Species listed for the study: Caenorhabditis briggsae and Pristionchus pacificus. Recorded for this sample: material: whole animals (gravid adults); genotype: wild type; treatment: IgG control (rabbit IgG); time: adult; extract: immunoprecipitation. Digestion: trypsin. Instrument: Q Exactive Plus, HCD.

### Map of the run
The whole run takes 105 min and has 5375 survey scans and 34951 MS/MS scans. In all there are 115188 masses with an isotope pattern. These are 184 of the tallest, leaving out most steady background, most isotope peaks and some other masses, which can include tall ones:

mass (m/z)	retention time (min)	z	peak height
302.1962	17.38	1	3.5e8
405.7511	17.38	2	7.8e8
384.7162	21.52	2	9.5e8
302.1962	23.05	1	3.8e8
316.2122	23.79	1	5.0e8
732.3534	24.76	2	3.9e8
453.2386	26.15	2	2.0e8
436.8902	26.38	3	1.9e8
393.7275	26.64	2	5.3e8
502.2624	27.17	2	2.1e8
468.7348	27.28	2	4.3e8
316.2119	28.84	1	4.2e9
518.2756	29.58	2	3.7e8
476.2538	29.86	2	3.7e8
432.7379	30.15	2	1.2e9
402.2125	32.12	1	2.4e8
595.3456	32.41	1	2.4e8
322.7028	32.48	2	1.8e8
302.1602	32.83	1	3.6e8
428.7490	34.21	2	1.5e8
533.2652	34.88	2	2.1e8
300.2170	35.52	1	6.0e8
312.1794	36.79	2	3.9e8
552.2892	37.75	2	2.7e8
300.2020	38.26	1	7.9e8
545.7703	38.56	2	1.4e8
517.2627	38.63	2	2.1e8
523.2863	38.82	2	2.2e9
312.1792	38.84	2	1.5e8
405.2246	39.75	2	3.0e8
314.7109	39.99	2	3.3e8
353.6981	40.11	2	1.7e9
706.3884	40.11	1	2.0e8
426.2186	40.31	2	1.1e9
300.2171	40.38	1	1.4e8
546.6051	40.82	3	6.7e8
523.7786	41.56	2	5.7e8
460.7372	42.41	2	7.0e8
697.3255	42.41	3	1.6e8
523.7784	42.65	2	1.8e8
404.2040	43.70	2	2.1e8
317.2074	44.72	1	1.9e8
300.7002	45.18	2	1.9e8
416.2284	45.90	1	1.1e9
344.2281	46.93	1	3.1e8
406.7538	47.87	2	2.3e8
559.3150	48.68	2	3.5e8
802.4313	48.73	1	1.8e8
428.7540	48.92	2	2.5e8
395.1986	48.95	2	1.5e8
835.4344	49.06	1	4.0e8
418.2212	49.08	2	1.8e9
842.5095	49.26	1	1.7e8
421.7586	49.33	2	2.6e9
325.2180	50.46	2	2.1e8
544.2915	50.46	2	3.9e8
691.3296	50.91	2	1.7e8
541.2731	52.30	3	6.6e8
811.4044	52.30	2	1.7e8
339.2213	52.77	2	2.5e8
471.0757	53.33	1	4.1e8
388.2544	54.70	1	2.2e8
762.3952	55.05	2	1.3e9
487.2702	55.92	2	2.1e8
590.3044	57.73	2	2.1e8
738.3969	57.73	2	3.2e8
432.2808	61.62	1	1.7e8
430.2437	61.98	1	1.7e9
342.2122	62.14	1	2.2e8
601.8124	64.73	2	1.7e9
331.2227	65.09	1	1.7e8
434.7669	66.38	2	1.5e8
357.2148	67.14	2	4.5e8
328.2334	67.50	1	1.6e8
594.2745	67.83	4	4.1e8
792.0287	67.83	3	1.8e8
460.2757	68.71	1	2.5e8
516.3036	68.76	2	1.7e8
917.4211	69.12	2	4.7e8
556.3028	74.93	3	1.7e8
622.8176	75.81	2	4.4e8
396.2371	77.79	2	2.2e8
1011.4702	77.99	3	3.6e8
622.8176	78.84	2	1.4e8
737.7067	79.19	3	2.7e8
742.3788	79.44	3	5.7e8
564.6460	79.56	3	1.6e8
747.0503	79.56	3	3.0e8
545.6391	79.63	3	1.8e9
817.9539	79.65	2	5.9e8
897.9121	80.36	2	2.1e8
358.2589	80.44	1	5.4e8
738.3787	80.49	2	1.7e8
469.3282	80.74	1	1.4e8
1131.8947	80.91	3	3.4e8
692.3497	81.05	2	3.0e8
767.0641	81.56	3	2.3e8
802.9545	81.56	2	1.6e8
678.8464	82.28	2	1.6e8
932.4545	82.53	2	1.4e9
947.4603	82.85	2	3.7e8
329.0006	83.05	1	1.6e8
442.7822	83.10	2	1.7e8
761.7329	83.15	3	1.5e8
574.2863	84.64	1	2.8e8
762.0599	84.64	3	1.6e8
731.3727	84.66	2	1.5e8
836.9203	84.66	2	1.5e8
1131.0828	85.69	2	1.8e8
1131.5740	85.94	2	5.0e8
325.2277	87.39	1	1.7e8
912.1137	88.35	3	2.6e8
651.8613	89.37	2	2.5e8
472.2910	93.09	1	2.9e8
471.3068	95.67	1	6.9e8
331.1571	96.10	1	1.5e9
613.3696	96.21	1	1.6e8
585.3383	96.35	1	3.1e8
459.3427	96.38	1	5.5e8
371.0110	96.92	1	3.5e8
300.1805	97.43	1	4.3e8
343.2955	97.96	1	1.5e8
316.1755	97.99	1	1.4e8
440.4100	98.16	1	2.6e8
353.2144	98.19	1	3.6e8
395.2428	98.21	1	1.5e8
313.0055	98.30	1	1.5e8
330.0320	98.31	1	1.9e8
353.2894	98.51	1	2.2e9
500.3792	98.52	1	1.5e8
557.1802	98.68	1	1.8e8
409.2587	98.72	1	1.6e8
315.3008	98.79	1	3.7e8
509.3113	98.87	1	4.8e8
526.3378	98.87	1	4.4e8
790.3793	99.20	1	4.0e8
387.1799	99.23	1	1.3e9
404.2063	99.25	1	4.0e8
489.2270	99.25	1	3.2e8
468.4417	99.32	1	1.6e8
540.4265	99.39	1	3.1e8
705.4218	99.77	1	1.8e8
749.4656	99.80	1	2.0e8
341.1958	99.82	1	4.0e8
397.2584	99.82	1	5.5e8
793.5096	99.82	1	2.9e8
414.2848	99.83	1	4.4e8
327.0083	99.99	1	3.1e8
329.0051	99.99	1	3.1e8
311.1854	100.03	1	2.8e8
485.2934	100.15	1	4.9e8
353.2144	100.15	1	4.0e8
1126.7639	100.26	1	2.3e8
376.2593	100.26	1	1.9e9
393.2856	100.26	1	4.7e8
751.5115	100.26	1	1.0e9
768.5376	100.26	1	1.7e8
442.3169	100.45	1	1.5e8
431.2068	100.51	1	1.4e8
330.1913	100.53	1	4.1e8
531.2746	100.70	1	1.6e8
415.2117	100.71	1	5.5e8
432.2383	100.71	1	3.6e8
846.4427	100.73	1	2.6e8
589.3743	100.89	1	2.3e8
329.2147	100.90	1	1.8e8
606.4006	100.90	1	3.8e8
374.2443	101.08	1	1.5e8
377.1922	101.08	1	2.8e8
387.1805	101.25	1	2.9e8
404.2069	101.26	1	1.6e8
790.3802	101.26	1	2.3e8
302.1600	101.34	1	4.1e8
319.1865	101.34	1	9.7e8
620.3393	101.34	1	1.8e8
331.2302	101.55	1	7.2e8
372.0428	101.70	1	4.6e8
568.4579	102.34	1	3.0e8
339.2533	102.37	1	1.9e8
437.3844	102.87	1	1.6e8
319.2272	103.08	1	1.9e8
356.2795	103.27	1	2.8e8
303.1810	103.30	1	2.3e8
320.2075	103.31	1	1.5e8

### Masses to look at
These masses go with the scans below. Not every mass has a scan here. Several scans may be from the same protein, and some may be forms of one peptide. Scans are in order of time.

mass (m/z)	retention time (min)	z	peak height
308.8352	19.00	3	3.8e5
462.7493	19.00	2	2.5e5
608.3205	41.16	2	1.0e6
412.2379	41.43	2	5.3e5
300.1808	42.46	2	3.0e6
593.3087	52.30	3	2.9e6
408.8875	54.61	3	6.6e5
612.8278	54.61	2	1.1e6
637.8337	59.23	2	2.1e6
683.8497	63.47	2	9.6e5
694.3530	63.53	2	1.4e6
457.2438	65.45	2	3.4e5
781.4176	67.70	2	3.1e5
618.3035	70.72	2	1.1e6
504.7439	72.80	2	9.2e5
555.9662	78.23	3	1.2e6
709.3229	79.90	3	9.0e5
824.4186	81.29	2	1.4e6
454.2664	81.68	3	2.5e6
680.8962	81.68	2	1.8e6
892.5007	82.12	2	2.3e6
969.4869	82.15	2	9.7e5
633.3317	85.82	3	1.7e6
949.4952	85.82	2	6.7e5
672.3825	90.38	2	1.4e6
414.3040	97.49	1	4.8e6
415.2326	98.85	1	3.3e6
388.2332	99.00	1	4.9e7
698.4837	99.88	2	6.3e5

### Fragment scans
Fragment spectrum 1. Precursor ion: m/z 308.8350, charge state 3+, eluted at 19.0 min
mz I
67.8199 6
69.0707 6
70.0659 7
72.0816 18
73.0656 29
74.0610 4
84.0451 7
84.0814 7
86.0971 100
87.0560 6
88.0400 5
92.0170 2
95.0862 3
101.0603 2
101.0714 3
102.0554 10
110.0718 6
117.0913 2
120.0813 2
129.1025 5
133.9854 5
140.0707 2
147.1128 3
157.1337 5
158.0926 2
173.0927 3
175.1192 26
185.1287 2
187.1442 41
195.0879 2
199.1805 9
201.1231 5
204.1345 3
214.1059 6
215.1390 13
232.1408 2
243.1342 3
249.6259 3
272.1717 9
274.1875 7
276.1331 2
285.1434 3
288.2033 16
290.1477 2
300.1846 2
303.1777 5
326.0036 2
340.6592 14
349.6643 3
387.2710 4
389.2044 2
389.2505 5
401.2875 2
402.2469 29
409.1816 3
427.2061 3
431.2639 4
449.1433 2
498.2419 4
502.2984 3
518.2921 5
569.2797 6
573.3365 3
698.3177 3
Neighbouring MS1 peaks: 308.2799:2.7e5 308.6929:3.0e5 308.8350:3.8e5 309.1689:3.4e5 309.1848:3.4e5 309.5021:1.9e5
Call: LIEAAHDR (confident)
Source protein: Aamy domain-containing protein (WBGene00100383, A0A454Y294, Pristionchus pacificus)
Peak assignments: 84.0451 -> E-H2O immonium, 86.0971 -> L/I immonium, 88.0400 -> D immonium, 102.0554 -> E immonium, 110.0718 -> H immonium, 158.0926 -> y1-NH3, 175.1192 -> y1, 199.1805 -> a2, 214.1059 -> y3++, 249.6259 -> y4++, 285.1434 -> y5++, 290.1477 -> y2, 340.6592 -> y6-H2O++, 349.6643 -> y6++, 409.1816 -> internal EAAH, 427.2061 -> y3, 498.2419 -> y4, 569.2797 -> y5, 698.3177 -> y6

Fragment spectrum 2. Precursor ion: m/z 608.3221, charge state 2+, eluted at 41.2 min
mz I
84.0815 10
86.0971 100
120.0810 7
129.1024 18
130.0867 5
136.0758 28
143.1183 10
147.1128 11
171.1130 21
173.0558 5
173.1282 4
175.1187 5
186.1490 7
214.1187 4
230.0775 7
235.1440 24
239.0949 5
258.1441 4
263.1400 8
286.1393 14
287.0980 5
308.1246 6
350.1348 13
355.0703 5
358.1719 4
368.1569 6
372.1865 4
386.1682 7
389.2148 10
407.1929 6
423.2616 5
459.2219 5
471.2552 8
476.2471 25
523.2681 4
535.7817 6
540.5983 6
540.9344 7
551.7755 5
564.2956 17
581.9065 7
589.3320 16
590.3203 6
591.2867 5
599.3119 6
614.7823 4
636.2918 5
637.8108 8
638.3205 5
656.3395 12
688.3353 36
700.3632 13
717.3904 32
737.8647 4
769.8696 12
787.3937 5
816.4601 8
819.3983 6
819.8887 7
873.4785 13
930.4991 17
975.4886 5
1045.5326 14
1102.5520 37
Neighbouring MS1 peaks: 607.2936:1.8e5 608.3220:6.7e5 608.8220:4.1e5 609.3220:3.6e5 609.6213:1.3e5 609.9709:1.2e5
Call: IGDGGVQLSGGQK (confident)
Source protein: Pgp-4 (WBGene00114765, A0A2A6CIR1, Pristionchus pacificus)
Peak assignments: 84.0815 -> K-NH3 immonium, 86.0971 -> L/I immonium, 129.1024 -> y1-H2O, 130.0867 -> y1-NH3, 143.1183 -> a2, 147.1128 -> y1, 171.1130 -> b2, 173.0558 -> internal GD, 214.1187 -> internal GGV, 230.0775 -> internal GDG, 258.1441 -> a3, 286.1393 -> b3, 287.0980 -> internal GDGG, 372.1865 -> y4-NH3, 389.2148 -> y4, 459.2219 -> y5-NH3, 476.2471 -> y5, 523.2681 -> y11++, 551.7755 -> y12++, 589.3320 -> y6, 599.3119 -> parent-H2O++, 700.3632 -> y7-NH3, 717.3904 -> y7, 816.4601 -> y8, 873.4785 -> y9, 930.4991 -> y10, 1045.5326 -> y11, 1102.5520 -> y12

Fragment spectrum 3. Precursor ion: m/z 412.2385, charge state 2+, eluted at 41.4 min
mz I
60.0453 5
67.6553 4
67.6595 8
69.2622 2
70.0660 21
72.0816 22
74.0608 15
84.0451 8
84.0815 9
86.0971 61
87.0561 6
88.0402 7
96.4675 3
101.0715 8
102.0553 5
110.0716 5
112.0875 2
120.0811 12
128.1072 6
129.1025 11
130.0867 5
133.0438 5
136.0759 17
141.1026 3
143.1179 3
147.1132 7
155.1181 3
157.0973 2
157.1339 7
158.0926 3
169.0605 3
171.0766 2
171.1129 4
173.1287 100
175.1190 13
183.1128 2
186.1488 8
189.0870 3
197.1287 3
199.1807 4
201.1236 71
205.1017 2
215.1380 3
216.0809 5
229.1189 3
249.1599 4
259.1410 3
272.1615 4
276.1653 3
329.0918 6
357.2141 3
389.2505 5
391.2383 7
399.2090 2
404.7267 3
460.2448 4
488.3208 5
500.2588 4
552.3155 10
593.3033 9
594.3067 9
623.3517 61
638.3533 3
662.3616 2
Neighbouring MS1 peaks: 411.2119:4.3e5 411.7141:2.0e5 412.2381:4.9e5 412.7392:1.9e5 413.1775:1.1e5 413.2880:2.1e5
Call: TVAYLTR (confident)
Source protein: Pgp-4 (WBGene00114765, A0A2A6CIR1, Pristionchus pacificus)
Peak assignments: 72.0816 -> V immonium, 74.0608 -> a1, 86.0971 -> L/I immonium, 112.0875 -> R-NH3 immonium, 136.0759 -> Y immonium, 143.1179 -> internal VA-CO, 158.0926 -> y1-NH3, 171.1129 -> internal VA, 173.1287 -> a2, 175.1190 -> y1, 183.1128 -> b2-H2O, 197.1287 -> internal LT-H2O, 201.1236 -> b2, 215.1380 -> internal LT, 259.1410 -> y2-NH3, 272.1615 -> b3, 276.1653 -> y2, 389.2505 -> y3, 552.3155 -> y4, 623.3517 -> y5

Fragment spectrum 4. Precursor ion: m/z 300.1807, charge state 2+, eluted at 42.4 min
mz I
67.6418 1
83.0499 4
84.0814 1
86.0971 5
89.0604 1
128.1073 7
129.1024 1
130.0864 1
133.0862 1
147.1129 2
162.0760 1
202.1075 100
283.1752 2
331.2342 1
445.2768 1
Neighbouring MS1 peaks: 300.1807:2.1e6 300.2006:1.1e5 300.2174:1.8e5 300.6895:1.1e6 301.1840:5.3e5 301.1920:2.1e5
Call: not identified

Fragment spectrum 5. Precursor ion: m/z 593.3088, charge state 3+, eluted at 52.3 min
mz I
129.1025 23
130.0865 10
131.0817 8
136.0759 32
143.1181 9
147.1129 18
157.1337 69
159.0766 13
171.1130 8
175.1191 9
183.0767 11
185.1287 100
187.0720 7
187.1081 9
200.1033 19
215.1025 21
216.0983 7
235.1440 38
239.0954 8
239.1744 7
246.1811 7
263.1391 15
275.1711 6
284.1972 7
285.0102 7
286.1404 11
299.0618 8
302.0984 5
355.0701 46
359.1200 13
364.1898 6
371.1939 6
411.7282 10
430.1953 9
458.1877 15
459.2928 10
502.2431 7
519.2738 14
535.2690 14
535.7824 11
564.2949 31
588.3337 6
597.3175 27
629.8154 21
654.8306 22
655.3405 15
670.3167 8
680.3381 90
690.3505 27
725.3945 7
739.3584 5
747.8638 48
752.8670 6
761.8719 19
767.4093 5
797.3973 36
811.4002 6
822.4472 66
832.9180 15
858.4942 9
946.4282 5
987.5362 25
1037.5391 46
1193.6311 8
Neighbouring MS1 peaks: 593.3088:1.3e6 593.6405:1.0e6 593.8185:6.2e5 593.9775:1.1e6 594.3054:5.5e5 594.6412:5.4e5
Call: LAVDADGVSQPHEALQK (confident)
Source protein: Aamy domain-containing protein (WBGene00100383, A0A454Y294, Pristionchus pacificus)
Peak assignments: 129.1025 -> y1-H2O, 130.0865 -> y1-NH3, 143.1181 -> internal AV-CO, 147.1129 -> y1, 157.1337 -> a2, 159.0766 -> internal DA-CO, 171.1130 -> internal AV, 185.1287 -> b2, 187.0720 -> internal DA, 187.1081 -> internal VS, 215.1025 -> internal VD, 216.0983 -> internal SQ, 275.1711 -> y2, 284.1972 -> b3, 286.1404 -> internal AVD, 302.0984 -> internal DAD, 359.1200 -> internal DADG, 411.7282 -> y7++, 459.2928 -> y4, 519.2738 -> y9++, 588.3337 -> y5, 597.3175 -> y11++, 654.8306 -> y12++, 690.3505 -> y13++, 725.3945 -> y6, 747.8638 -> y14++, 797.3973 -> y15++, 822.4472 -> y7, 832.9180 -> y16++, 1037.5391 -> y9, 1193.6311 -> y11

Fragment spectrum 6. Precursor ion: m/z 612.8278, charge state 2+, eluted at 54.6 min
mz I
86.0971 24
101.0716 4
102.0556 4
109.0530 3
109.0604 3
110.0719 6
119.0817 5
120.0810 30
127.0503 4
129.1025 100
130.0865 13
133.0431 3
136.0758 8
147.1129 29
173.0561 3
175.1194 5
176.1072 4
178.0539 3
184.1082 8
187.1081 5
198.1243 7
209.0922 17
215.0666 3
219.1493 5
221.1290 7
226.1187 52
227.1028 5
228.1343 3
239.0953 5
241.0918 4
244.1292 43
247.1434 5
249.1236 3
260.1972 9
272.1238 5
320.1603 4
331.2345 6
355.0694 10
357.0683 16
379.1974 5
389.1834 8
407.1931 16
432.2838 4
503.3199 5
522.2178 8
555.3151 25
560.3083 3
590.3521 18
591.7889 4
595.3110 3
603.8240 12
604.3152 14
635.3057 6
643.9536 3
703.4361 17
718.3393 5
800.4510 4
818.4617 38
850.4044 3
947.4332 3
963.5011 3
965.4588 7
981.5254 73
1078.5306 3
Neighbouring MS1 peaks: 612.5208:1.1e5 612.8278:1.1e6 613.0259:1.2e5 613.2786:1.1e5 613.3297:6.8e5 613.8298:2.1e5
Call: DKYDLSATALK (confident)
Source protein: Aamy domain-containing protein (WBGene00100383, A0A454Y294, Pristionchus pacificus)
Peak assignments: 86.0971 -> L/I immonium, 129.1025 -> y1-H2O, 130.0865 -> y1-NH3, 136.0758 -> Y immonium, 147.1129 -> y1, 226.1187 -> b2-H2O, 227.1028 -> b2-NH3, 244.1292 -> b2, 260.1972 -> y2, 331.2345 -> y3, 379.1974 -> a3, 389.1834 -> b3-H2O, 407.1931 -> b3, 432.2838 -> y4, 503.3199 -> y5, 522.2178 -> b4, 555.3151 -> y10++, 590.3521 -> y6, 603.8240 -> parent-H2O++, 604.3152 -> parent-NH3++, 635.3057 -> b5, 703.4361 -> y7, 800.4510 -> y8-H2O, 818.4617 -> y8, 965.4588 -> b9, 981.5254 -> y9

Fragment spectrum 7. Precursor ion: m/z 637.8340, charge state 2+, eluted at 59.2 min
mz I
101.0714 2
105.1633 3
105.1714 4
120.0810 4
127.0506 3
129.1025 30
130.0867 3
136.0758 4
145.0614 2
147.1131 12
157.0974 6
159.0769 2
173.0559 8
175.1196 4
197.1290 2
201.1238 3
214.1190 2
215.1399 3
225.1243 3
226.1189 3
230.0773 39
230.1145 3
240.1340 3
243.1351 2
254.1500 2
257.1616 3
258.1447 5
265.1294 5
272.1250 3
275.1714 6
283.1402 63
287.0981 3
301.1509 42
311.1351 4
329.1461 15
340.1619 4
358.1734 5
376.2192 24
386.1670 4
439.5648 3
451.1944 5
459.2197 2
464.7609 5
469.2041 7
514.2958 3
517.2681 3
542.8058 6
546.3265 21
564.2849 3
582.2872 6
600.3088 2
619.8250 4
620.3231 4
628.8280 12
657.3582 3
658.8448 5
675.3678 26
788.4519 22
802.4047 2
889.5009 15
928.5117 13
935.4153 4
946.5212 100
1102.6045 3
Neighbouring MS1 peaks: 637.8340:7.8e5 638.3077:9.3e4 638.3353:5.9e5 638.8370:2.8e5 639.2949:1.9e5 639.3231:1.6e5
Call: GDGVGTIEGITQK (confident)
Source protein: Aamy domain-containing protein (WBGene00100383, A0A454Y294, Pristionchus pacificus)
Peak assignments: 101.0714 -> Q immonium, 129.1025 -> y1-H2O, 130.0867 -> y1-NH3, 145.0614 -> a2, 147.1131 -> y1, 157.0974 -> internal GV, 159.0769 -> internal GT, 173.0559 -> b2, 197.1290 -> internal TI-H2O, 214.1190 -> internal GVG, 215.1399 -> internal TI, 225.1243 -> internal IE-H2O, 230.0773 -> b3, 230.1145 -> internal TQ, 243.1351 -> internal IE, 257.1616 -> y2-H2O, 258.1447 -> y2-NH3, 272.1250 -> internal DGV, 275.1714 -> y2, 301.1509 -> a4, 311.1351 -> b4-H2O, 329.1461 -> b4, 358.1734 -> a5, 376.2192 -> y3, 386.1670 -> b5, 464.7609 -> y9-H2O++, 469.2041 -> b6-H2O, 514.2958 -> y10-H2O++, 542.8058 -> y11-H2O++, 546.3265 -> y5, 582.2872 -> b7-H2O, 628.8280 -> parent-H2O++, 657.3582 -> y6-H2O, 675.3678 -> y6, 788.4519 -> y7, 889.5009 -> y8, 928.5117 -> y9-H2O, 946.5212 -> y9, 1102.6045 -> y11

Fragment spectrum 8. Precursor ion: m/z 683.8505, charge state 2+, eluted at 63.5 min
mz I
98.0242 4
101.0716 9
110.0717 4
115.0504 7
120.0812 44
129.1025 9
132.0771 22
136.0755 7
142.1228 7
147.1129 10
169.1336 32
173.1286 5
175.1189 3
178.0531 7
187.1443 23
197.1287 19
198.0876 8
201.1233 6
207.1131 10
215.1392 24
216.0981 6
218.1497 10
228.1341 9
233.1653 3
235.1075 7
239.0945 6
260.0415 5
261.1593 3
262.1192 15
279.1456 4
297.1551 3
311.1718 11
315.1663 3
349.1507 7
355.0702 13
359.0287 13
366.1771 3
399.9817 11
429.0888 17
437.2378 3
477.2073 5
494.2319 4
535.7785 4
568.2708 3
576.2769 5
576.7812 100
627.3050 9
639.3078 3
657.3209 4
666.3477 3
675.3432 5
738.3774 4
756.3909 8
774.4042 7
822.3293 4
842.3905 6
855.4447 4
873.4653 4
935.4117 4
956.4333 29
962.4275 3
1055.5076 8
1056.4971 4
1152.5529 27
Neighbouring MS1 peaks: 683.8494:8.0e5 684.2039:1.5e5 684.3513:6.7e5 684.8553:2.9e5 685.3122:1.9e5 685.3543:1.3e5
Call: ITPVNC[Carbamidomethyl]GMYIAK (fairly confident)
Source protein: Aamy domain-containing protein (WBGene00100383, A0A454Y294, Pristionchus pacificus)
Peak assignments: 129.1025 -> y1-H2O, 136.0755 -> Y immonium, 147.1129 -> y1, 187.1443 -> a2, 197.1287 -> b2-H2O, 201.1233 -> y2-NH3, 215.1392 -> b2, 218.1497 -> y2, 311.1718 -> internal PVN, 568.2708 -> y10-NH3++, 576.7812 -> y10++, 627.3050 -> y11++, 842.3905 -> y7, 956.4333 -> y8, 1055.5076 -> y9, 1152.5529 -> y10

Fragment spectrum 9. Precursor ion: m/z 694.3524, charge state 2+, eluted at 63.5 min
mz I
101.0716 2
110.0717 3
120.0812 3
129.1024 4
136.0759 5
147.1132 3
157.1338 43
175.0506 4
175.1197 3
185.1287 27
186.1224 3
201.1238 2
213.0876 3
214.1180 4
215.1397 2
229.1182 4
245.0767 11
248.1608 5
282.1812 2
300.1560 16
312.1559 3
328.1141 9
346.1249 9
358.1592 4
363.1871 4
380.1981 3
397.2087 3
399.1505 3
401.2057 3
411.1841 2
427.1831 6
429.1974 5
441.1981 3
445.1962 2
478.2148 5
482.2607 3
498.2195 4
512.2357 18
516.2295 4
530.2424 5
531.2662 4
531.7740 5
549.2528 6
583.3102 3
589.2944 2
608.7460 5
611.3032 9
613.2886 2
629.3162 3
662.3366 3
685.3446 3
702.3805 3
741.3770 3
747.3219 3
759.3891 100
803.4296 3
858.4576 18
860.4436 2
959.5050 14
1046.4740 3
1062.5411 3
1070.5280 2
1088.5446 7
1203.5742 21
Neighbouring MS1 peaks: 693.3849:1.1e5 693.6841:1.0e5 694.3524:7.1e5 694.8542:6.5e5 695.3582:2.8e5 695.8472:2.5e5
Call: ALDETVPLADDTK (confident)
Source protein: Aamy domain-containing protein (WBGene00100383, A0A454Y294, Pristionchus pacificus)
Peak assignments: 129.1024 -> y1-H2O, 147.1132 -> y1, 157.1338 -> a2, 185.1287 -> b2, 201.1238 -> internal TV, 229.1182 -> internal LD, 245.0767 -> internal DE, 248.1608 -> y2, 282.1812 -> internal PLA, 300.1560 -> b3, 328.1141 -> internal DET-H2O, 346.1249 -> internal DET, 358.1592 -> internal LDE, 363.1871 -> y3, 380.1981 -> y7++, 397.2087 -> internal PLAD, 401.2057 -> a4, 411.1841 -> b4-H2O, 429.1974 -> b4, 445.1962 -> internal DETV, 478.2148 -> y4, 512.2357 -> b5-H2O, 530.2424 -> b5, 549.2528 -> y5, 611.3032 -> b6-H2O, 629.3162 -> b6, 662.3366 -> y6, 685.3446 -> parent-H2O++, 741.3770 -> y7-H2O, 759.3891 -> y7, 858.4576 -> y8, 959.5050 -> y9, 1070.5280 -> y10-H2O, 1088.5446 -> y10, 1203.5742 -> y11

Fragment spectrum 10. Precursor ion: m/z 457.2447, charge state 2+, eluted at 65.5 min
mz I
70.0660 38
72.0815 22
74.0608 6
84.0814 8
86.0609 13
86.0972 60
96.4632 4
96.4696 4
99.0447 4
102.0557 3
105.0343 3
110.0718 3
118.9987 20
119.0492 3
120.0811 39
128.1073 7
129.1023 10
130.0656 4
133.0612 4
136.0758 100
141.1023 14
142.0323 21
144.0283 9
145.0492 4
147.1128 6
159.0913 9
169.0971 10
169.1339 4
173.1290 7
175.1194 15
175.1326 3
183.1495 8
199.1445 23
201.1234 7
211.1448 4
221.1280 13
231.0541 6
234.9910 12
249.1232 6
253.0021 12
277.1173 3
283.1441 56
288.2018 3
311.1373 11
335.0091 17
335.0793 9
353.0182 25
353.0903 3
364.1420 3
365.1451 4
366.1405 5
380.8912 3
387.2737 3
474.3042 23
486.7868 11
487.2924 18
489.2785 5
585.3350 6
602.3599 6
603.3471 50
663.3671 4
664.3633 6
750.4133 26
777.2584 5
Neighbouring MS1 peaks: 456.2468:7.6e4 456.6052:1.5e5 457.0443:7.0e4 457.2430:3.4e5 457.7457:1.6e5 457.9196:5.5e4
Call: YFESVLR (fairly confident)
Source protein: Pgp-4 (WBGene00114765, A0A2A6CIR1, Pristionchus pacificus)
Peak assignments: 72.0815 -> V immonium, 86.0972 -> L/I immonium, 102.0557 -> E immonium, 120.0811 -> F immonium, 136.0758 -> Y immonium, 175.1194 -> y1, 249.1232 -> internal FE-CO, 277.1173 -> internal FE, 283.1441 -> a2, 288.2018 -> y2, 311.1373 -> b2, 387.2737 -> y3, 474.3042 -> y4, 585.3350 -> y5-H2O, 603.3471 -> y5, 750.4133 -> y6

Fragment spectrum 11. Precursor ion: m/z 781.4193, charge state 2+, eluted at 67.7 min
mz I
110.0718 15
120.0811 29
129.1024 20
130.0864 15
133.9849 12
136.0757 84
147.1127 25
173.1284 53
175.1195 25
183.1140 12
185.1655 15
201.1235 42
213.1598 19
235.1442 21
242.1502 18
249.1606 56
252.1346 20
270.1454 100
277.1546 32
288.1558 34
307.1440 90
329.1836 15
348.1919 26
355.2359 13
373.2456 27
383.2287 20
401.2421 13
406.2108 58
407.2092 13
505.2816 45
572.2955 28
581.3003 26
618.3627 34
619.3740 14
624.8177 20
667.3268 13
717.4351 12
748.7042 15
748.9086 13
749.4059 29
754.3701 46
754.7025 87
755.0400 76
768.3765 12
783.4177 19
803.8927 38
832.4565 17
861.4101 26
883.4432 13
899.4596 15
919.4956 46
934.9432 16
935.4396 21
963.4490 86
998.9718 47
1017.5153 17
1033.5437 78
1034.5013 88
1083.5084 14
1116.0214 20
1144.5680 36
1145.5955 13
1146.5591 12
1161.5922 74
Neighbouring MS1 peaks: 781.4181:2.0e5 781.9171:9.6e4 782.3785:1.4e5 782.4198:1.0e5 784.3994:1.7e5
Call: LSSIQNSDVIVVC[Carbamidomethyl]K (confident)
Source protein: Pgp-4 (WBGene00114765, A0A2A6CIR1, Pristionchus pacificus)
Peak assignments: 129.1024 -> y1-H2O, 130.0864 -> y1-NH3, 147.1127 -> y1, 173.1284 -> a2, 183.1140 -> b2-H2O, 185.1655 -> internal VI-CO, 201.1235 -> b2, 213.1598 -> internal VI, 242.1502 -> internal IQ, 270.1454 -> b3-H2O, 288.1558 -> b3, 307.1440 -> y2, 329.1836 -> internal SIQ, 373.2456 -> a4, 383.2287 -> b4-H2O, 401.2421 -> b4, 406.2108 -> y3, 505.2816 -> y4, 572.2955 -> y10-H2O++, 581.3003 -> y10++, 618.3627 -> y5, 717.4351 -> y6, 832.4565 -> y7, 919.4956 -> y8, 1033.5437 -> y9, 1144.5680 -> y10-NH3, 1161.5922 -> y10

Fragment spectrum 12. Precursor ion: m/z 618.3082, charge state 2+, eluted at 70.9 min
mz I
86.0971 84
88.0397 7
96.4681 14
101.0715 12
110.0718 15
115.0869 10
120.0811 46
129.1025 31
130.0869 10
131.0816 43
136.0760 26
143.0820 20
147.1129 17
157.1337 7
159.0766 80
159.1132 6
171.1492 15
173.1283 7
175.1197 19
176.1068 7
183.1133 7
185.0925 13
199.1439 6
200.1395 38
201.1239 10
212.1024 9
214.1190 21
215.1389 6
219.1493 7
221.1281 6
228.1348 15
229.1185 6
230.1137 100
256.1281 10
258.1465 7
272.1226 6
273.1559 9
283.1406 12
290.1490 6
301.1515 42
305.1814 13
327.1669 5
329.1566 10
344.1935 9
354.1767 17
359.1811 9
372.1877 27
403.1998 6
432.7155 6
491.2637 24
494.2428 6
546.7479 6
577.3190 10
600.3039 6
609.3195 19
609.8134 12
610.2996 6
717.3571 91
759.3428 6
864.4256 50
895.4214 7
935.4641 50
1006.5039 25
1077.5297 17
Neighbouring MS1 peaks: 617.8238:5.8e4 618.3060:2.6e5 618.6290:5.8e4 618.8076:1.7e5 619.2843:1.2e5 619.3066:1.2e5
Call: SAAAAFPEWGTK (confident)
Source protein: AMP-binding protein (WBGene00091977, A0A2A6BPJ2, Pristionchus pacificus)
Peak assignments: 115.0869 -> internal AA-CO, 120.0811 -> F immonium, 129.1025 -> y1-H2O, 130.0869 -> y1-NH3, 131.0816 -> a2, 143.0820 -> internal AA, 147.1129 -> y1, 159.0766 -> b2, 212.1024 -> b3-H2O, 214.1190 -> internal AAA, 230.1137 -> b3, 273.1559 -> a4, 283.1406 -> b4-H2O, 290.1490 -> internal AAF, 301.1515 -> b4, 305.1814 -> y3, 344.1935 -> a5, 354.1767 -> b5-H2O, 359.1811 -> y6++, 372.1877 -> b5, 432.7155 -> y7++, 491.2637 -> y4, 717.3571 -> y6, 864.4256 -> y7, 935.4641 -> y8, 1006.5039 -> y9, 1077.5297 -> y10

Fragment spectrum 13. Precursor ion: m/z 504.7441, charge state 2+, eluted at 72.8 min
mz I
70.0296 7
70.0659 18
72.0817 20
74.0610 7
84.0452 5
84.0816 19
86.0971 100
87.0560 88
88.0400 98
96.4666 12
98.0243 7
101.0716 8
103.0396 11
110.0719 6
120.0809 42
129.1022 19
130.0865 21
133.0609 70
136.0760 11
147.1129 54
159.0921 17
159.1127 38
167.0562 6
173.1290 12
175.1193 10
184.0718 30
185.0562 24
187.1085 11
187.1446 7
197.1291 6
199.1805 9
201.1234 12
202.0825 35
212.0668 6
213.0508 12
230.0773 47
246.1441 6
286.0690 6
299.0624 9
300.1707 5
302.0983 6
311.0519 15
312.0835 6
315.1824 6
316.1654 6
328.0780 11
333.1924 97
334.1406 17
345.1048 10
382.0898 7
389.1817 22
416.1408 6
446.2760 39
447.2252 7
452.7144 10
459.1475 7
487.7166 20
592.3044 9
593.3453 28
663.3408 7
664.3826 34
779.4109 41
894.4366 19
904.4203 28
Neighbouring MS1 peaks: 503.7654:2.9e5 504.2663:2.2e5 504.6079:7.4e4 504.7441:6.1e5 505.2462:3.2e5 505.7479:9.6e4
Call: NDDAFIWK (confident)
Source protein: Aamy domain-containing protein (WBGene00100383, A0A454Y294, Pristionchus pacificus)
Peak assignments: 84.0816 -> K-NH3 immonium, 86.0971 -> L/I immonium, 87.0560 -> a1, 88.0400 -> D immonium, 120.0809 -> F immonium, 129.1022 -> y1-H2O, 130.0865 -> y1-NH3, 147.1129 -> y1, 159.0921 -> W immonium, 202.0825 -> a2, 212.0668 -> b2-H2O, 213.0508 -> b2-NH3, 230.0773 -> b2, 300.1707 -> internal IW, 302.0983 -> internal DDA, 315.1824 -> y2-H2O, 316.1654 -> y2-NH3, 328.0780 -> b3-NH3, 333.1924 -> y2, 334.1406 -> internal DAF, 345.1048 -> b3, 416.1408 -> b4, 446.2760 -> y3, 447.2252 -> internal DAFI, 593.3453 -> y4, 664.3826 -> y5, 779.4109 -> y6, 894.4366 -> y7

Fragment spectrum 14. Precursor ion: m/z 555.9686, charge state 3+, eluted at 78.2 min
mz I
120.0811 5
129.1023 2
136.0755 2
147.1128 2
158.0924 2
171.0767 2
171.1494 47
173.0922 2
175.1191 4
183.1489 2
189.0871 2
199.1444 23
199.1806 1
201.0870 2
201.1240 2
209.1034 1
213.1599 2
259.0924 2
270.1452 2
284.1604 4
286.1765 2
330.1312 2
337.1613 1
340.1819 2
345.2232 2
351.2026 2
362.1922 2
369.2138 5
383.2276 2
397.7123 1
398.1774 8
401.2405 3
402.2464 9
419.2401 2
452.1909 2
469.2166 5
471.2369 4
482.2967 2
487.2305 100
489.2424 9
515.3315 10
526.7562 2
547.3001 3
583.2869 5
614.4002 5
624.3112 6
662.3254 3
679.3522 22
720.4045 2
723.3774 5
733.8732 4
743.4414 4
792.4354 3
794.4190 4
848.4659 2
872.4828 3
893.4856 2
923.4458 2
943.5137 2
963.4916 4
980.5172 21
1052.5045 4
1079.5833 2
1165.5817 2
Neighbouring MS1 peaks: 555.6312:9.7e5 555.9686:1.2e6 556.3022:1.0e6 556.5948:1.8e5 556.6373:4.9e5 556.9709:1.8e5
Call: IHSSAGAVAEEVIGGIR (confident)
Source protein: Pgp-4 (WBGene00114765, A0A2A6CIR1, Pristionchus pacificus)
Peak assignments: 158.0924 -> y1-NH3, 175.1191 -> y1, 345.2232 -> y3, 362.1922 -> b8++, 397.7123 -> b9++, 402.2464 -> y4, 515.3315 -> y5, 526.7562 -> b11++, 614.4002 -> y6, 624.3112 -> b7, 723.3774 -> b8, 743.4414 -> y7, 794.4190 -> b9, 872.4828 -> y8, 923.4458 -> b10, 943.5137 -> y9, 1052.5045 -> b11

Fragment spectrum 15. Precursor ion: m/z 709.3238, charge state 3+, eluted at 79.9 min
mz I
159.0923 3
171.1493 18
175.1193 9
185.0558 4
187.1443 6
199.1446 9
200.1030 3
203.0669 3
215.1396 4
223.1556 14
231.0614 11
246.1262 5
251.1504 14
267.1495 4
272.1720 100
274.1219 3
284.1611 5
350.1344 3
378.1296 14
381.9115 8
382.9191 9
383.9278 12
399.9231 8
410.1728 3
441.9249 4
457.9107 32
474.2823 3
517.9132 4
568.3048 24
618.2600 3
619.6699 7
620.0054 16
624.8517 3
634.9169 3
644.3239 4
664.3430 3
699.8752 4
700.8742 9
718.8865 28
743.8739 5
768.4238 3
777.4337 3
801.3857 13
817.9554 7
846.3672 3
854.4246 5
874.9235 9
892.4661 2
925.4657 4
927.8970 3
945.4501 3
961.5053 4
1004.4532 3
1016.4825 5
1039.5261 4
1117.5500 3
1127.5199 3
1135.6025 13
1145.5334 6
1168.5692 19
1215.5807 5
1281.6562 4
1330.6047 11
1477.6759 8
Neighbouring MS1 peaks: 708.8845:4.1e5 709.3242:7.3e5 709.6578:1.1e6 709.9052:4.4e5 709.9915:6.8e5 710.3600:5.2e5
Call: DDFFDAQAVIDHEHVDPR (confident)
Source protein: Aamy domain-containing protein (WBGene00100383, A0A454Y294, Pristionchus pacificus)
Peak assignments: 175.1193 -> y1, 203.0669 -> a2, 231.0614 -> b2, 272.1720 -> y2, 350.1344 -> a3, 378.1296 -> b3, 410.1728 -> internal DFF, 644.3239 -> y11++, 743.8739 -> y13++, 801.3857 -> y14++, 874.9235 -> y15++, 927.8970 -> b16++, 1004.4532 -> y8, 1117.5500 -> y9

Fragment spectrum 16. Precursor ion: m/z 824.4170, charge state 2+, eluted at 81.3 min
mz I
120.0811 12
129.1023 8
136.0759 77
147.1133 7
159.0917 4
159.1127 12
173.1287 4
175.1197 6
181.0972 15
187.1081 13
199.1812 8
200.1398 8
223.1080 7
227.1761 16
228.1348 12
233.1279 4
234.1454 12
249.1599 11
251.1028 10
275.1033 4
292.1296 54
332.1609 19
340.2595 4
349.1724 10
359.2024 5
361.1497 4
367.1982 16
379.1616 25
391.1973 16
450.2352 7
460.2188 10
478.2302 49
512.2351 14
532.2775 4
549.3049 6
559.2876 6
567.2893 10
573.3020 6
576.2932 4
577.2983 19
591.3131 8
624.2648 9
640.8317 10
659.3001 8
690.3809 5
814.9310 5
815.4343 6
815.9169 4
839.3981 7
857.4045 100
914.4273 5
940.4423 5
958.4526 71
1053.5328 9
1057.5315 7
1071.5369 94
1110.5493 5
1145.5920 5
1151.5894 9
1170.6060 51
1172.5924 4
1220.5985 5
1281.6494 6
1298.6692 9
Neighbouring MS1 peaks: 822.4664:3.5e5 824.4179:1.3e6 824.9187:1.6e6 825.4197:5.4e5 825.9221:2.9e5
Call: VSYQVLTPTFYDSK (confident)
Source protein: Aamy domain-containing protein (WBGene00100383, A0A454Y294, Pristionchus pacificus)
Peak assignments: 120.0811 -> F immonium, 129.1023 -> y1-H2O, 136.0759 -> Y immonium, 147.1133 -> y1, 159.1127 -> a2, 187.1081 -> b2, 200.1398 -> internal QV-CO, 223.1080 -> internal SY-CO, 228.1348 -> internal QV, 234.1454 -> y2, 251.1028 -> internal SY, 292.1296 -> internal YQ, 332.1609 -> b3-H2O, 349.1724 -> y3, 361.1497 -> internal SYQ-H2O, 379.1616 -> internal SYQ, 391.1973 -> internal YQV, 450.2352 -> a4, 460.2188 -> b4-H2O, 478.2302 -> b4, 512.2351 -> y4, 549.3049 -> a5, 559.2876 -> b5-H2O, 577.2983 -> b5, 624.2648 -> internal PTFYD, 640.8317 -> y11-H2O++, 659.3001 -> y5, 690.3809 -> b6, 839.3981 -> y7-H2O, 857.4045 -> y7, 940.4423 -> y8-H2O, 958.4526 -> y8, 1053.5328 -> y9-H2O, 1071.5369 -> y9, 1170.6060 -> y10, 1281.6494 -> b11-H2O, 1298.6692 -> y11

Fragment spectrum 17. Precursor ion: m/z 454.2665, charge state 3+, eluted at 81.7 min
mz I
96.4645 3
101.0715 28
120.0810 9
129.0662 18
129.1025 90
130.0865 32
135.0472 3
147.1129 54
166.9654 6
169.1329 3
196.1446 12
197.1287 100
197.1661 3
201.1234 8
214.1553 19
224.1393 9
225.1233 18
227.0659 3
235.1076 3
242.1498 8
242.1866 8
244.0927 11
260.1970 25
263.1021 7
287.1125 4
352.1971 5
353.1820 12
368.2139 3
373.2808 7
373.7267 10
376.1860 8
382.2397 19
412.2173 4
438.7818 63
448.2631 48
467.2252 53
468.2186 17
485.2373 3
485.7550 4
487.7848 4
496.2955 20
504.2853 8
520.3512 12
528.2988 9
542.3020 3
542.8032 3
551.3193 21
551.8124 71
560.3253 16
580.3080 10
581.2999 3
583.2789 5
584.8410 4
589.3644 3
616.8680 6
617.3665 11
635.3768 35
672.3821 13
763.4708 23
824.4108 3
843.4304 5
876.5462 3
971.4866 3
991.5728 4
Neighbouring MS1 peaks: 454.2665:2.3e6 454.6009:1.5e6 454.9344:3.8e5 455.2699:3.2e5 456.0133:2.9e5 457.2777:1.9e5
Call: QIQDIKDFLLK (confident)
Source protein: Swsn-3 (WBGene00274997, A0A454XPD2, Pristionchus pacificus)
Peak assignments: 101.0715 -> a1, 120.0810 -> F immonium, 129.1025 -> y1-H2O, 130.0865 -> y1-NH3, 147.1129 -> y1, 214.1553 -> a2, 224.1393 -> b2-H2O, 225.1233 -> b2-NH3, 235.1076 -> internal DF-CO, 242.1498 -> b2, 242.1866 -> y2-H2O, 244.0927 -> internal QD, 260.1970 -> y2, 263.1021 -> internal DF, 352.1971 -> b3-H2O, 353.1820 -> b3-NH3, 373.2808 -> y3, 373.7267 -> y6-NH3++, 376.1860 -> internal DFL, 382.2397 -> y6++, 412.2173 -> b7-H2O++, 438.7818 -> y7++, 448.2631 -> parent-H2O+++, 467.2252 -> b4-H2O, 485.2373 -> b4, 485.7550 -> b8-H2O++, 487.7848 -> y8-NH3++, 496.2955 -> y8++, 504.2853 -> internal IKDF, 520.3512 -> y4, 551.3193 -> y9-H2O++, 551.8124 -> y9-NH3++, 560.3253 -> y9++, 580.3080 -> b5-H2O, 616.8680 -> y10++, 617.3665 -> y5-H2O, 635.3768 -> y5, 763.4708 -> y6, 824.4108 -> b7-NH3, 971.4866 -> b8-NH3

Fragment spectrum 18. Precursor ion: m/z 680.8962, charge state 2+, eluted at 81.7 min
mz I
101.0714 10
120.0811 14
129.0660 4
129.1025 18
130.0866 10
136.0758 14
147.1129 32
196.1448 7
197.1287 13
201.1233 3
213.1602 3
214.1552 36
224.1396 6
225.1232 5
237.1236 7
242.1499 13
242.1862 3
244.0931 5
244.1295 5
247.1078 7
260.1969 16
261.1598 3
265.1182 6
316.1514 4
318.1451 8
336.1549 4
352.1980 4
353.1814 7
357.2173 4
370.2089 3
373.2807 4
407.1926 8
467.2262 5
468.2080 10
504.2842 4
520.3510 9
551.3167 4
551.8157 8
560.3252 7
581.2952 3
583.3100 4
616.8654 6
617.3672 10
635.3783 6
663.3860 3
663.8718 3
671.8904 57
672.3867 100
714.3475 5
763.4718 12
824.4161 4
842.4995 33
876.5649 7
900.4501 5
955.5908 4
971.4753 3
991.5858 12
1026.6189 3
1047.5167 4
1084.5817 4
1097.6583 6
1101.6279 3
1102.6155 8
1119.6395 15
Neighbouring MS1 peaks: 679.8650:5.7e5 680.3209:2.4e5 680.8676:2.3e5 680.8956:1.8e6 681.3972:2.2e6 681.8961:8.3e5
The same neutral mass as scan 17, at another charge and at about the same time. The peaks in common include scan 17's y1, y2, y3, y4, y5, y6, y9++ and y10++.
Call: QIQDIKDFLLK (confident)
Source protein: Swsn-3 (WBGene00274997, A0A454XPD2, Pristionchus pacificus)
Peak assignments: 101.0714 -> a1, 120.0811 -> F immonium, 129.1025 -> y1-H2O, 130.0866 -> y1-NH3, 147.1129 -> y1, 214.1552 -> a2, 224.1396 -> b2-H2O, 225.1232 -> b2-NH3, 242.1499 -> b2, 242.1862 -> y2-H2O, 244.0931 -> internal QD, 244.1295 -> internal KD, 260.1969 -> y2, 261.1598 -> internal FL, 352.1980 -> b3-H2O, 353.1814 -> b3-NH3, 370.2089 -> b3, 373.2807 -> y3, 467.2262 -> b4-H2O, 468.2080 -> b4-NH3, 504.2842 -> internal IKDF, 520.3510 -> y4, 551.3167 -> y9-H2O++, 551.8157 -> y9-NH3++, 560.3252 -> y9++, 581.2952 -> b5-NH3, 616.8654 -> y10++, 617.3672 -> y5-H2O, 635.3783 -> y5, 671.8904 -> parent-H2O++, 672.3867 -> parent-NH3++, 763.4718 -> y6, 824.4161 -> b7-NH3, 971.4753 -> b8-NH3, 991.5858 -> y8, 1101.6279 -> y9-H2O, 1102.6155 -> y9-NH3, 1119.6395 -> y9

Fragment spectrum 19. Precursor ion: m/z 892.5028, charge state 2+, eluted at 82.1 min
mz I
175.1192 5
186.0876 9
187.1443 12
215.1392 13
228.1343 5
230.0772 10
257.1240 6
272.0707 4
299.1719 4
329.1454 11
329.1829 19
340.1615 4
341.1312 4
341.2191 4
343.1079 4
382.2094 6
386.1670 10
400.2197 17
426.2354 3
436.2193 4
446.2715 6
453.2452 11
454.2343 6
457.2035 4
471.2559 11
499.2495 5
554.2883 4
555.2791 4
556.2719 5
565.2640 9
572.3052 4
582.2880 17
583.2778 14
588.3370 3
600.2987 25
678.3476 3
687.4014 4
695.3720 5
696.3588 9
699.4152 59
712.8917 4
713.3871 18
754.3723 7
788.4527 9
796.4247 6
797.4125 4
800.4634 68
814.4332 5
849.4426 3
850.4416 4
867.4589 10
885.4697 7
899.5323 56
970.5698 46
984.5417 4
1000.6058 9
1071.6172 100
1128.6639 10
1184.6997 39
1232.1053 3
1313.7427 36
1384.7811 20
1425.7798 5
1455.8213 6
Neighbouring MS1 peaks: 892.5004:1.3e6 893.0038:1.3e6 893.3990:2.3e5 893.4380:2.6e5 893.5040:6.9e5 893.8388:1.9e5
Call: TLNAAEITAVTPGVTGLR (confident)
Source protein: Aamy domain-containing protein (WBGene00100383, A0A454Y294, Pristionchus pacificus)
Peak assignments: 175.1192 -> y1, 186.0876 -> internal NA, 187.1443 -> a2, 215.1392 -> b2, 228.1343 -> internal LN, 257.1240 -> internal NAA, 299.1719 -> internal LNA, 329.1829 -> b3, 382.2094 -> b4-H2O, 386.1670 -> internal NAAE, 400.2197 -> b4, 446.2715 -> y4, 453.2452 -> b5-H2O, 454.2343 -> b5-NH3, 471.2559 -> b5, 572.3052 -> a6, 582.2880 -> b6-H2O, 583.2778 -> b6-NH3, 600.2987 -> b6, 695.3720 -> b7-H2O, 696.3588 -> b7-NH3, 699.4152 -> y7, 713.3871 -> b7, 796.4247 -> b8-H2O, 797.4125 -> b8-NH3, 800.4634 -> y8, 814.4332 -> b8, 867.4589 -> b9-H2O, 885.4697 -> b9, 899.5323 -> y9, 970.5698 -> y10, 984.5417 -> b10, 1071.6172 -> y11, 1184.6997 -> y12, 1313.7427 -> y13, 1384.7811 -> y14, 1455.8213 -> y15

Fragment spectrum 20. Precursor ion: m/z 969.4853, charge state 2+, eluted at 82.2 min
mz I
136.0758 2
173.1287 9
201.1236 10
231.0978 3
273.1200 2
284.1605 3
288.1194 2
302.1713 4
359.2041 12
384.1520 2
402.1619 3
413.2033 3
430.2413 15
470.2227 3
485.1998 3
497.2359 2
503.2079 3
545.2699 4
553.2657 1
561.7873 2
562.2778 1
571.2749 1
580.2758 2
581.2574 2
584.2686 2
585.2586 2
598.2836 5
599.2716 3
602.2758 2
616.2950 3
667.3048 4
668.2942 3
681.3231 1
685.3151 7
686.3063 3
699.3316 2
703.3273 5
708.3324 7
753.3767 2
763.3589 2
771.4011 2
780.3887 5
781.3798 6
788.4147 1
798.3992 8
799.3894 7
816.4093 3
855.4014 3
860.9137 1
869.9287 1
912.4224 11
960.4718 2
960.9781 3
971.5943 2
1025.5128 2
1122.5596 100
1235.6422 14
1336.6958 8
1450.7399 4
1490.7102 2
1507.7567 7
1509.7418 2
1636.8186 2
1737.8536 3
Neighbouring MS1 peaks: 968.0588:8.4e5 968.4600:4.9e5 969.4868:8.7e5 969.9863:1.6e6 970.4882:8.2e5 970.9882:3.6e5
Call: TVTEGNTLPLGFYDAPSR (confident)
Source protein: Aamy domain-containing protein (WBGene00100383, A0A454Y294, Pristionchus pacificus)
Peak assignments: 136.0758 -> Y immonium, 173.1287 -> a2, 201.1236 -> b2, 231.0978 -> internal TE, 273.1200 -> internal GNT, 284.1605 -> b3-H2O, 288.1194 -> internal TEG, 302.1713 -> b3, 359.2041 -> y3, 402.1619 -> internal TEGN, 413.2033 -> b4-H2O, 430.2413 -> y4, 470.2227 -> b5-H2O, 545.2699 -> y5, 553.2657 -> y10-NH3++, 561.7873 -> y10++, 584.2686 -> b6-H2O, 585.2586 -> b6-NH3, 602.2758 -> b6, 685.3151 -> b7-H2O, 686.3063 -> b7-NH3, 703.3273 -> b7, 708.3324 -> y6, 788.4147 -> a8, 798.3992 -> b8-H2O, 799.3894 -> b8-NH3, 816.4093 -> b8, 855.4014 -> y7, 860.9137 -> y16-NH3++, 912.4224 -> y8, 960.4718 -> parent-H2O++, 960.9781 -> parent-NH3++, 1025.5128 -> y9, 1122.5596 -> y10, 1235.6422 -> y11, 1336.6958 -> y12, 1450.7399 -> y13, 1490.7102 -> b14-H2O, 1507.7567 -> y14, 1737.8536 -> y16

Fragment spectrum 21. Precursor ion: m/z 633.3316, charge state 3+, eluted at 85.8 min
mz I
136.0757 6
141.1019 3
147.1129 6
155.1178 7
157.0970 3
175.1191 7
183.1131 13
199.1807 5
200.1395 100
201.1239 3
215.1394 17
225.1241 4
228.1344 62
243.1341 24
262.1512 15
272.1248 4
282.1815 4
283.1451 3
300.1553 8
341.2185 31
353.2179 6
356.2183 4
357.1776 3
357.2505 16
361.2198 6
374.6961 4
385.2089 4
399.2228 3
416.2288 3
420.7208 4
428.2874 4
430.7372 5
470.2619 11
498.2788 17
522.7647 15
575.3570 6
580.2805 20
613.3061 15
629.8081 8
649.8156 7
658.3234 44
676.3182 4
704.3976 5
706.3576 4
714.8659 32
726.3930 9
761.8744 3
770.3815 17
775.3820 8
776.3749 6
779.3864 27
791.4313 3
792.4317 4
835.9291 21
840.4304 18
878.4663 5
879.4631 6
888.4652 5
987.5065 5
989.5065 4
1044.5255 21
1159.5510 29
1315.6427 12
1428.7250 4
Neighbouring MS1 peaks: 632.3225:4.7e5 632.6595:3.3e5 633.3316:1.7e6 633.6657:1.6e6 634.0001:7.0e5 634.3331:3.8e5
Call: NLIELGVDGFNLDHVSR (confident)
Source protein: Aamy domain-containing protein (WBGene00100383, A0A454Y294, Pristionchus pacificus)
Peak assignments: 157.0970 -> internal GV, 175.1191 -> y1, 200.1395 -> a2, 215.1394 -> internal IE-CO, 225.1241 -> internal IE-H2O, 228.1344 -> b2, 243.1341 -> internal IE, 262.1512 -> y2, 272.1248 -> internal GVD, 300.1553 -> internal ELG, 341.2185 -> b3, 356.2183 -> internal LIE, 361.2198 -> y3, 385.2089 -> internal LGVD, 399.2228 -> internal ELGV, 420.7208 -> y7++, 470.2619 -> b4, 498.2788 -> y4, 522.7647 -> y9++, 580.2805 -> y10++, 613.3061 -> y5, 629.8081 -> y11++, 649.8156 -> y12-NH3++, 658.3234 -> y12++, 706.3576 -> y13-NH3++, 714.8659 -> y13++, 726.3930 -> y6, 770.3815 -> y14-H2O++, 779.3864 -> y14++, 835.9291 -> y15++, 840.4304 -> y7, 987.5065 -> y8, 1044.5255 -> y9, 1159.5510 -> y10, 1315.6427 -> y12, 1428.7250 -> y13

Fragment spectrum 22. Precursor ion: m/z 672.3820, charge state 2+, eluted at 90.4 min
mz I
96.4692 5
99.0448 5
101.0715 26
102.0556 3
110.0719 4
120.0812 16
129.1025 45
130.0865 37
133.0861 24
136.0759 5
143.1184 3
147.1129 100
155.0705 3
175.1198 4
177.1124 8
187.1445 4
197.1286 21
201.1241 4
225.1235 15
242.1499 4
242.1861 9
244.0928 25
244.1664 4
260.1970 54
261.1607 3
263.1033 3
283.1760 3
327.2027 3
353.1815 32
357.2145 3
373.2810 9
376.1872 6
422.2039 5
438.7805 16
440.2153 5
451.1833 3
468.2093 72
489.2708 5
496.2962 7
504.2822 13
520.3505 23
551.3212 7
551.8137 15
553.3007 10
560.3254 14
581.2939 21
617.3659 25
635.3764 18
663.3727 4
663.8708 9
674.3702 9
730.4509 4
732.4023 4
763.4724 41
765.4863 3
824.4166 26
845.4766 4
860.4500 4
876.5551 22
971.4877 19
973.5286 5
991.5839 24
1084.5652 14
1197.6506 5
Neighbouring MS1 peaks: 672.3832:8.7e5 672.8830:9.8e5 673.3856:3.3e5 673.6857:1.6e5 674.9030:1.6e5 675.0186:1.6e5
Relative to scan 17, this peptide measures about 17.03 Da lighter. Recurring here: scan 17's y2, y3, y4, y5, y6, y7++, y8++ and y9++. Moved by the same mass: scan 17's b2 to 225.1235, b4 to 468.2093.
Call: [Gln->pyro-Glu]-QIQDIKDFLLK (confident)
Source protein: Swsn-3 (WBGene00274997, A0A454XPD2, Pristionchus pacificus)
Peak assignments: 101.0715 -> Q immonium, 120.0812 -> F immonium, 129.1025 -> y1-H2O, 130.0865 -> y1-NH3, 147.1129 -> y1, 197.1286 -> a2, 225.1235 -> b2, 242.1499 -> internal IQ, 242.1861 -> y2-H2O, 244.0928 -> internal QD, 260.1970 -> y2, 261.1607 -> internal FL, 263.1033 -> internal DF, 353.1815 -> b3, 357.2145 -> internal DIK, 373.2810 -> y3, 376.1872 -> internal DFL, 438.7805 -> y7++, 440.2153 -> a4, 451.1833 -> b4-NH3, 468.2093 -> b4, 489.2708 -> internal DFLL, 496.2962 -> y8++, 504.2822 -> internal IKDF, 520.3505 -> y4, 551.3212 -> y9-H2O++, 551.8137 -> y9-NH3++, 553.3007 -> a5, 560.3254 -> y9++, 581.2939 -> b5, 617.3659 -> y5-H2O, 635.3764 -> y5, 663.3727 -> parent-H2O++, 663.8708 -> parent-NH3++, 763.4724 -> y6, 824.4166 -> b7, 876.5551 -> y7, 971.4877 -> b8, 991.5839 -> y8, 1084.5652 -> b9, 1197.6506 -> b10

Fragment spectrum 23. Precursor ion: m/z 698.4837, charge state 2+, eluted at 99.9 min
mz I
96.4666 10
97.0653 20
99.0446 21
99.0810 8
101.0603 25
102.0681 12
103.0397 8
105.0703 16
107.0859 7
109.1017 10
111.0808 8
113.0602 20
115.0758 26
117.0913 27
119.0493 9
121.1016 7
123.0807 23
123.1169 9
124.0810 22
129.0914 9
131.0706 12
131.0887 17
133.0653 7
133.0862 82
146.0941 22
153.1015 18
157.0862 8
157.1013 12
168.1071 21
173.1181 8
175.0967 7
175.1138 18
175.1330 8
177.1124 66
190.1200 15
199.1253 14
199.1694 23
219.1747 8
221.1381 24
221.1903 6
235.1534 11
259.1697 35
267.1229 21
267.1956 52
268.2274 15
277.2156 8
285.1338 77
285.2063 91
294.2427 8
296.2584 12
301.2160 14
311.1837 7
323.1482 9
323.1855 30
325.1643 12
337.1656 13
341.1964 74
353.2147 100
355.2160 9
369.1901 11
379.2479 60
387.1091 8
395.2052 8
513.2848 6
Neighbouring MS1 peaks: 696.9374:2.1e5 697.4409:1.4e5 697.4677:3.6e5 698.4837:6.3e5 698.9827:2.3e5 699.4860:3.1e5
Call: unknown

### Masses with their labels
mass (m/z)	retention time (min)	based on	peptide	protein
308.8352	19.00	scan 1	LIEAAHDR	Aamy domain-containing protein (A0A454Y294)
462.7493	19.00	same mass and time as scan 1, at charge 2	LIEAAHDR	Aamy domain-containing protein (A0A454Y294)
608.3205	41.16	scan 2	IGDGGVQLSGGQK	Pgp-4 (A0A2A6CIR1)
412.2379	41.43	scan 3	TVAYLTR	Pgp-4 (A0A2A6CIR1)
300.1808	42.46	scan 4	unknown	-
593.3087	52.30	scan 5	LAVDADGVSQPHEALQK	Aamy domain-containing protein (A0A454Y294)
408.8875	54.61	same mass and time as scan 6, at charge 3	DKYDLSATALK	Aamy domain-containing protein (A0A454Y294)
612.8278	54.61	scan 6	DKYDLSATALK	Aamy domain-containing protein (A0A454Y294)
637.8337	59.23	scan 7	GDGVGTIEGITQK	Aamy domain-containing protein (A0A454Y294)
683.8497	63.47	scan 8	ITPVNC[Carbamidomethyl]GMYIAK	Aamy domain-containing protein (A0A454Y294)
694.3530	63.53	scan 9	ALDETVPLADDTK	Aamy domain-containing protein (A0A454Y294)
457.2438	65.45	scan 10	YFESVLR	Pgp-4 (A0A2A6CIR1)
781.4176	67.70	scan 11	LSSIQNSDVIVVC[Carbamidomethyl]K	Pgp-4 (A0A2A6CIR1)
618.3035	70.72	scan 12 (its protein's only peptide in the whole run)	SAAAAFPEWGTK	AMP-binding protein (A0A2A6BPJ2) (rests on one peptide)
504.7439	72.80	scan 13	NDDAFIWK	Aamy domain-containing protein (A0A454Y294)
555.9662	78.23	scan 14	IHSSAGAVAEEVIGGIR	Pgp-4 (A0A2A6CIR1)
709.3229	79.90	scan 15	DDFFDAQAVIDHEHVDPR	Aamy domain-containing protein (A0A454Y294)
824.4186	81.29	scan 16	VSYQVLTPTFYDSK	Aamy domain-containing protein (A0A454Y294)
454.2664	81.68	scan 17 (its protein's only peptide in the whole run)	QIQDIKDFLLK	Swsn-3 (A0A454XPD2) (rests on one peptide)
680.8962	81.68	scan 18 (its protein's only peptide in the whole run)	QIQDIKDFLLK	Swsn-3 (A0A454XPD2) (rests on one peptide)
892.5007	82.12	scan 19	TLNAAEITAVTPGVTGLR	Aamy domain-containing protein (A0A454Y294)
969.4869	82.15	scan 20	TVTEGNTLPLGFYDAPSR	Aamy domain-containing protein (A0A454Y294)
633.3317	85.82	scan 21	NLIELGVDGFNLDHVSR	Aamy domain-containing protein (A0A454Y294)
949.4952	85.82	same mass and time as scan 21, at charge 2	NLIELGVDGFNLDHVSR	Aamy domain-containing protein (A0A454Y294)
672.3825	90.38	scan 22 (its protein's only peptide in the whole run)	[Gln->pyro-Glu]-QIQDIKDFLLK	Swsn-3 (A0A454XPD2) (rests on one peptide)
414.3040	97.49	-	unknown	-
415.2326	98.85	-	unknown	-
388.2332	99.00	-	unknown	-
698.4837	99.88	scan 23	unknown	-

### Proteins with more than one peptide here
- Scans 1, 5, 6, 7, 8, 9, 13, 15, 16, 19, 20 and 21: 12 peptides of Aamy domain-containing protein (WBGene00100383, A0A454Y294, Pristionchus pacificus). These scans cover residues 2-14, 99-125, 148-165, 175-182, 209-234, 267-300, 357-368, 573-590 and 593-603 of its 614 residues.
- Scans 2, 3, 10, 11 and 14: 5 peptides of Pgp-4 (WBGene00114765, A0A2A6CIR1, Pristionchus pacificus). These scans cover residues 134-140, 229-245, 507-519, 909-915 and 1234-1247 of its 1277 residues.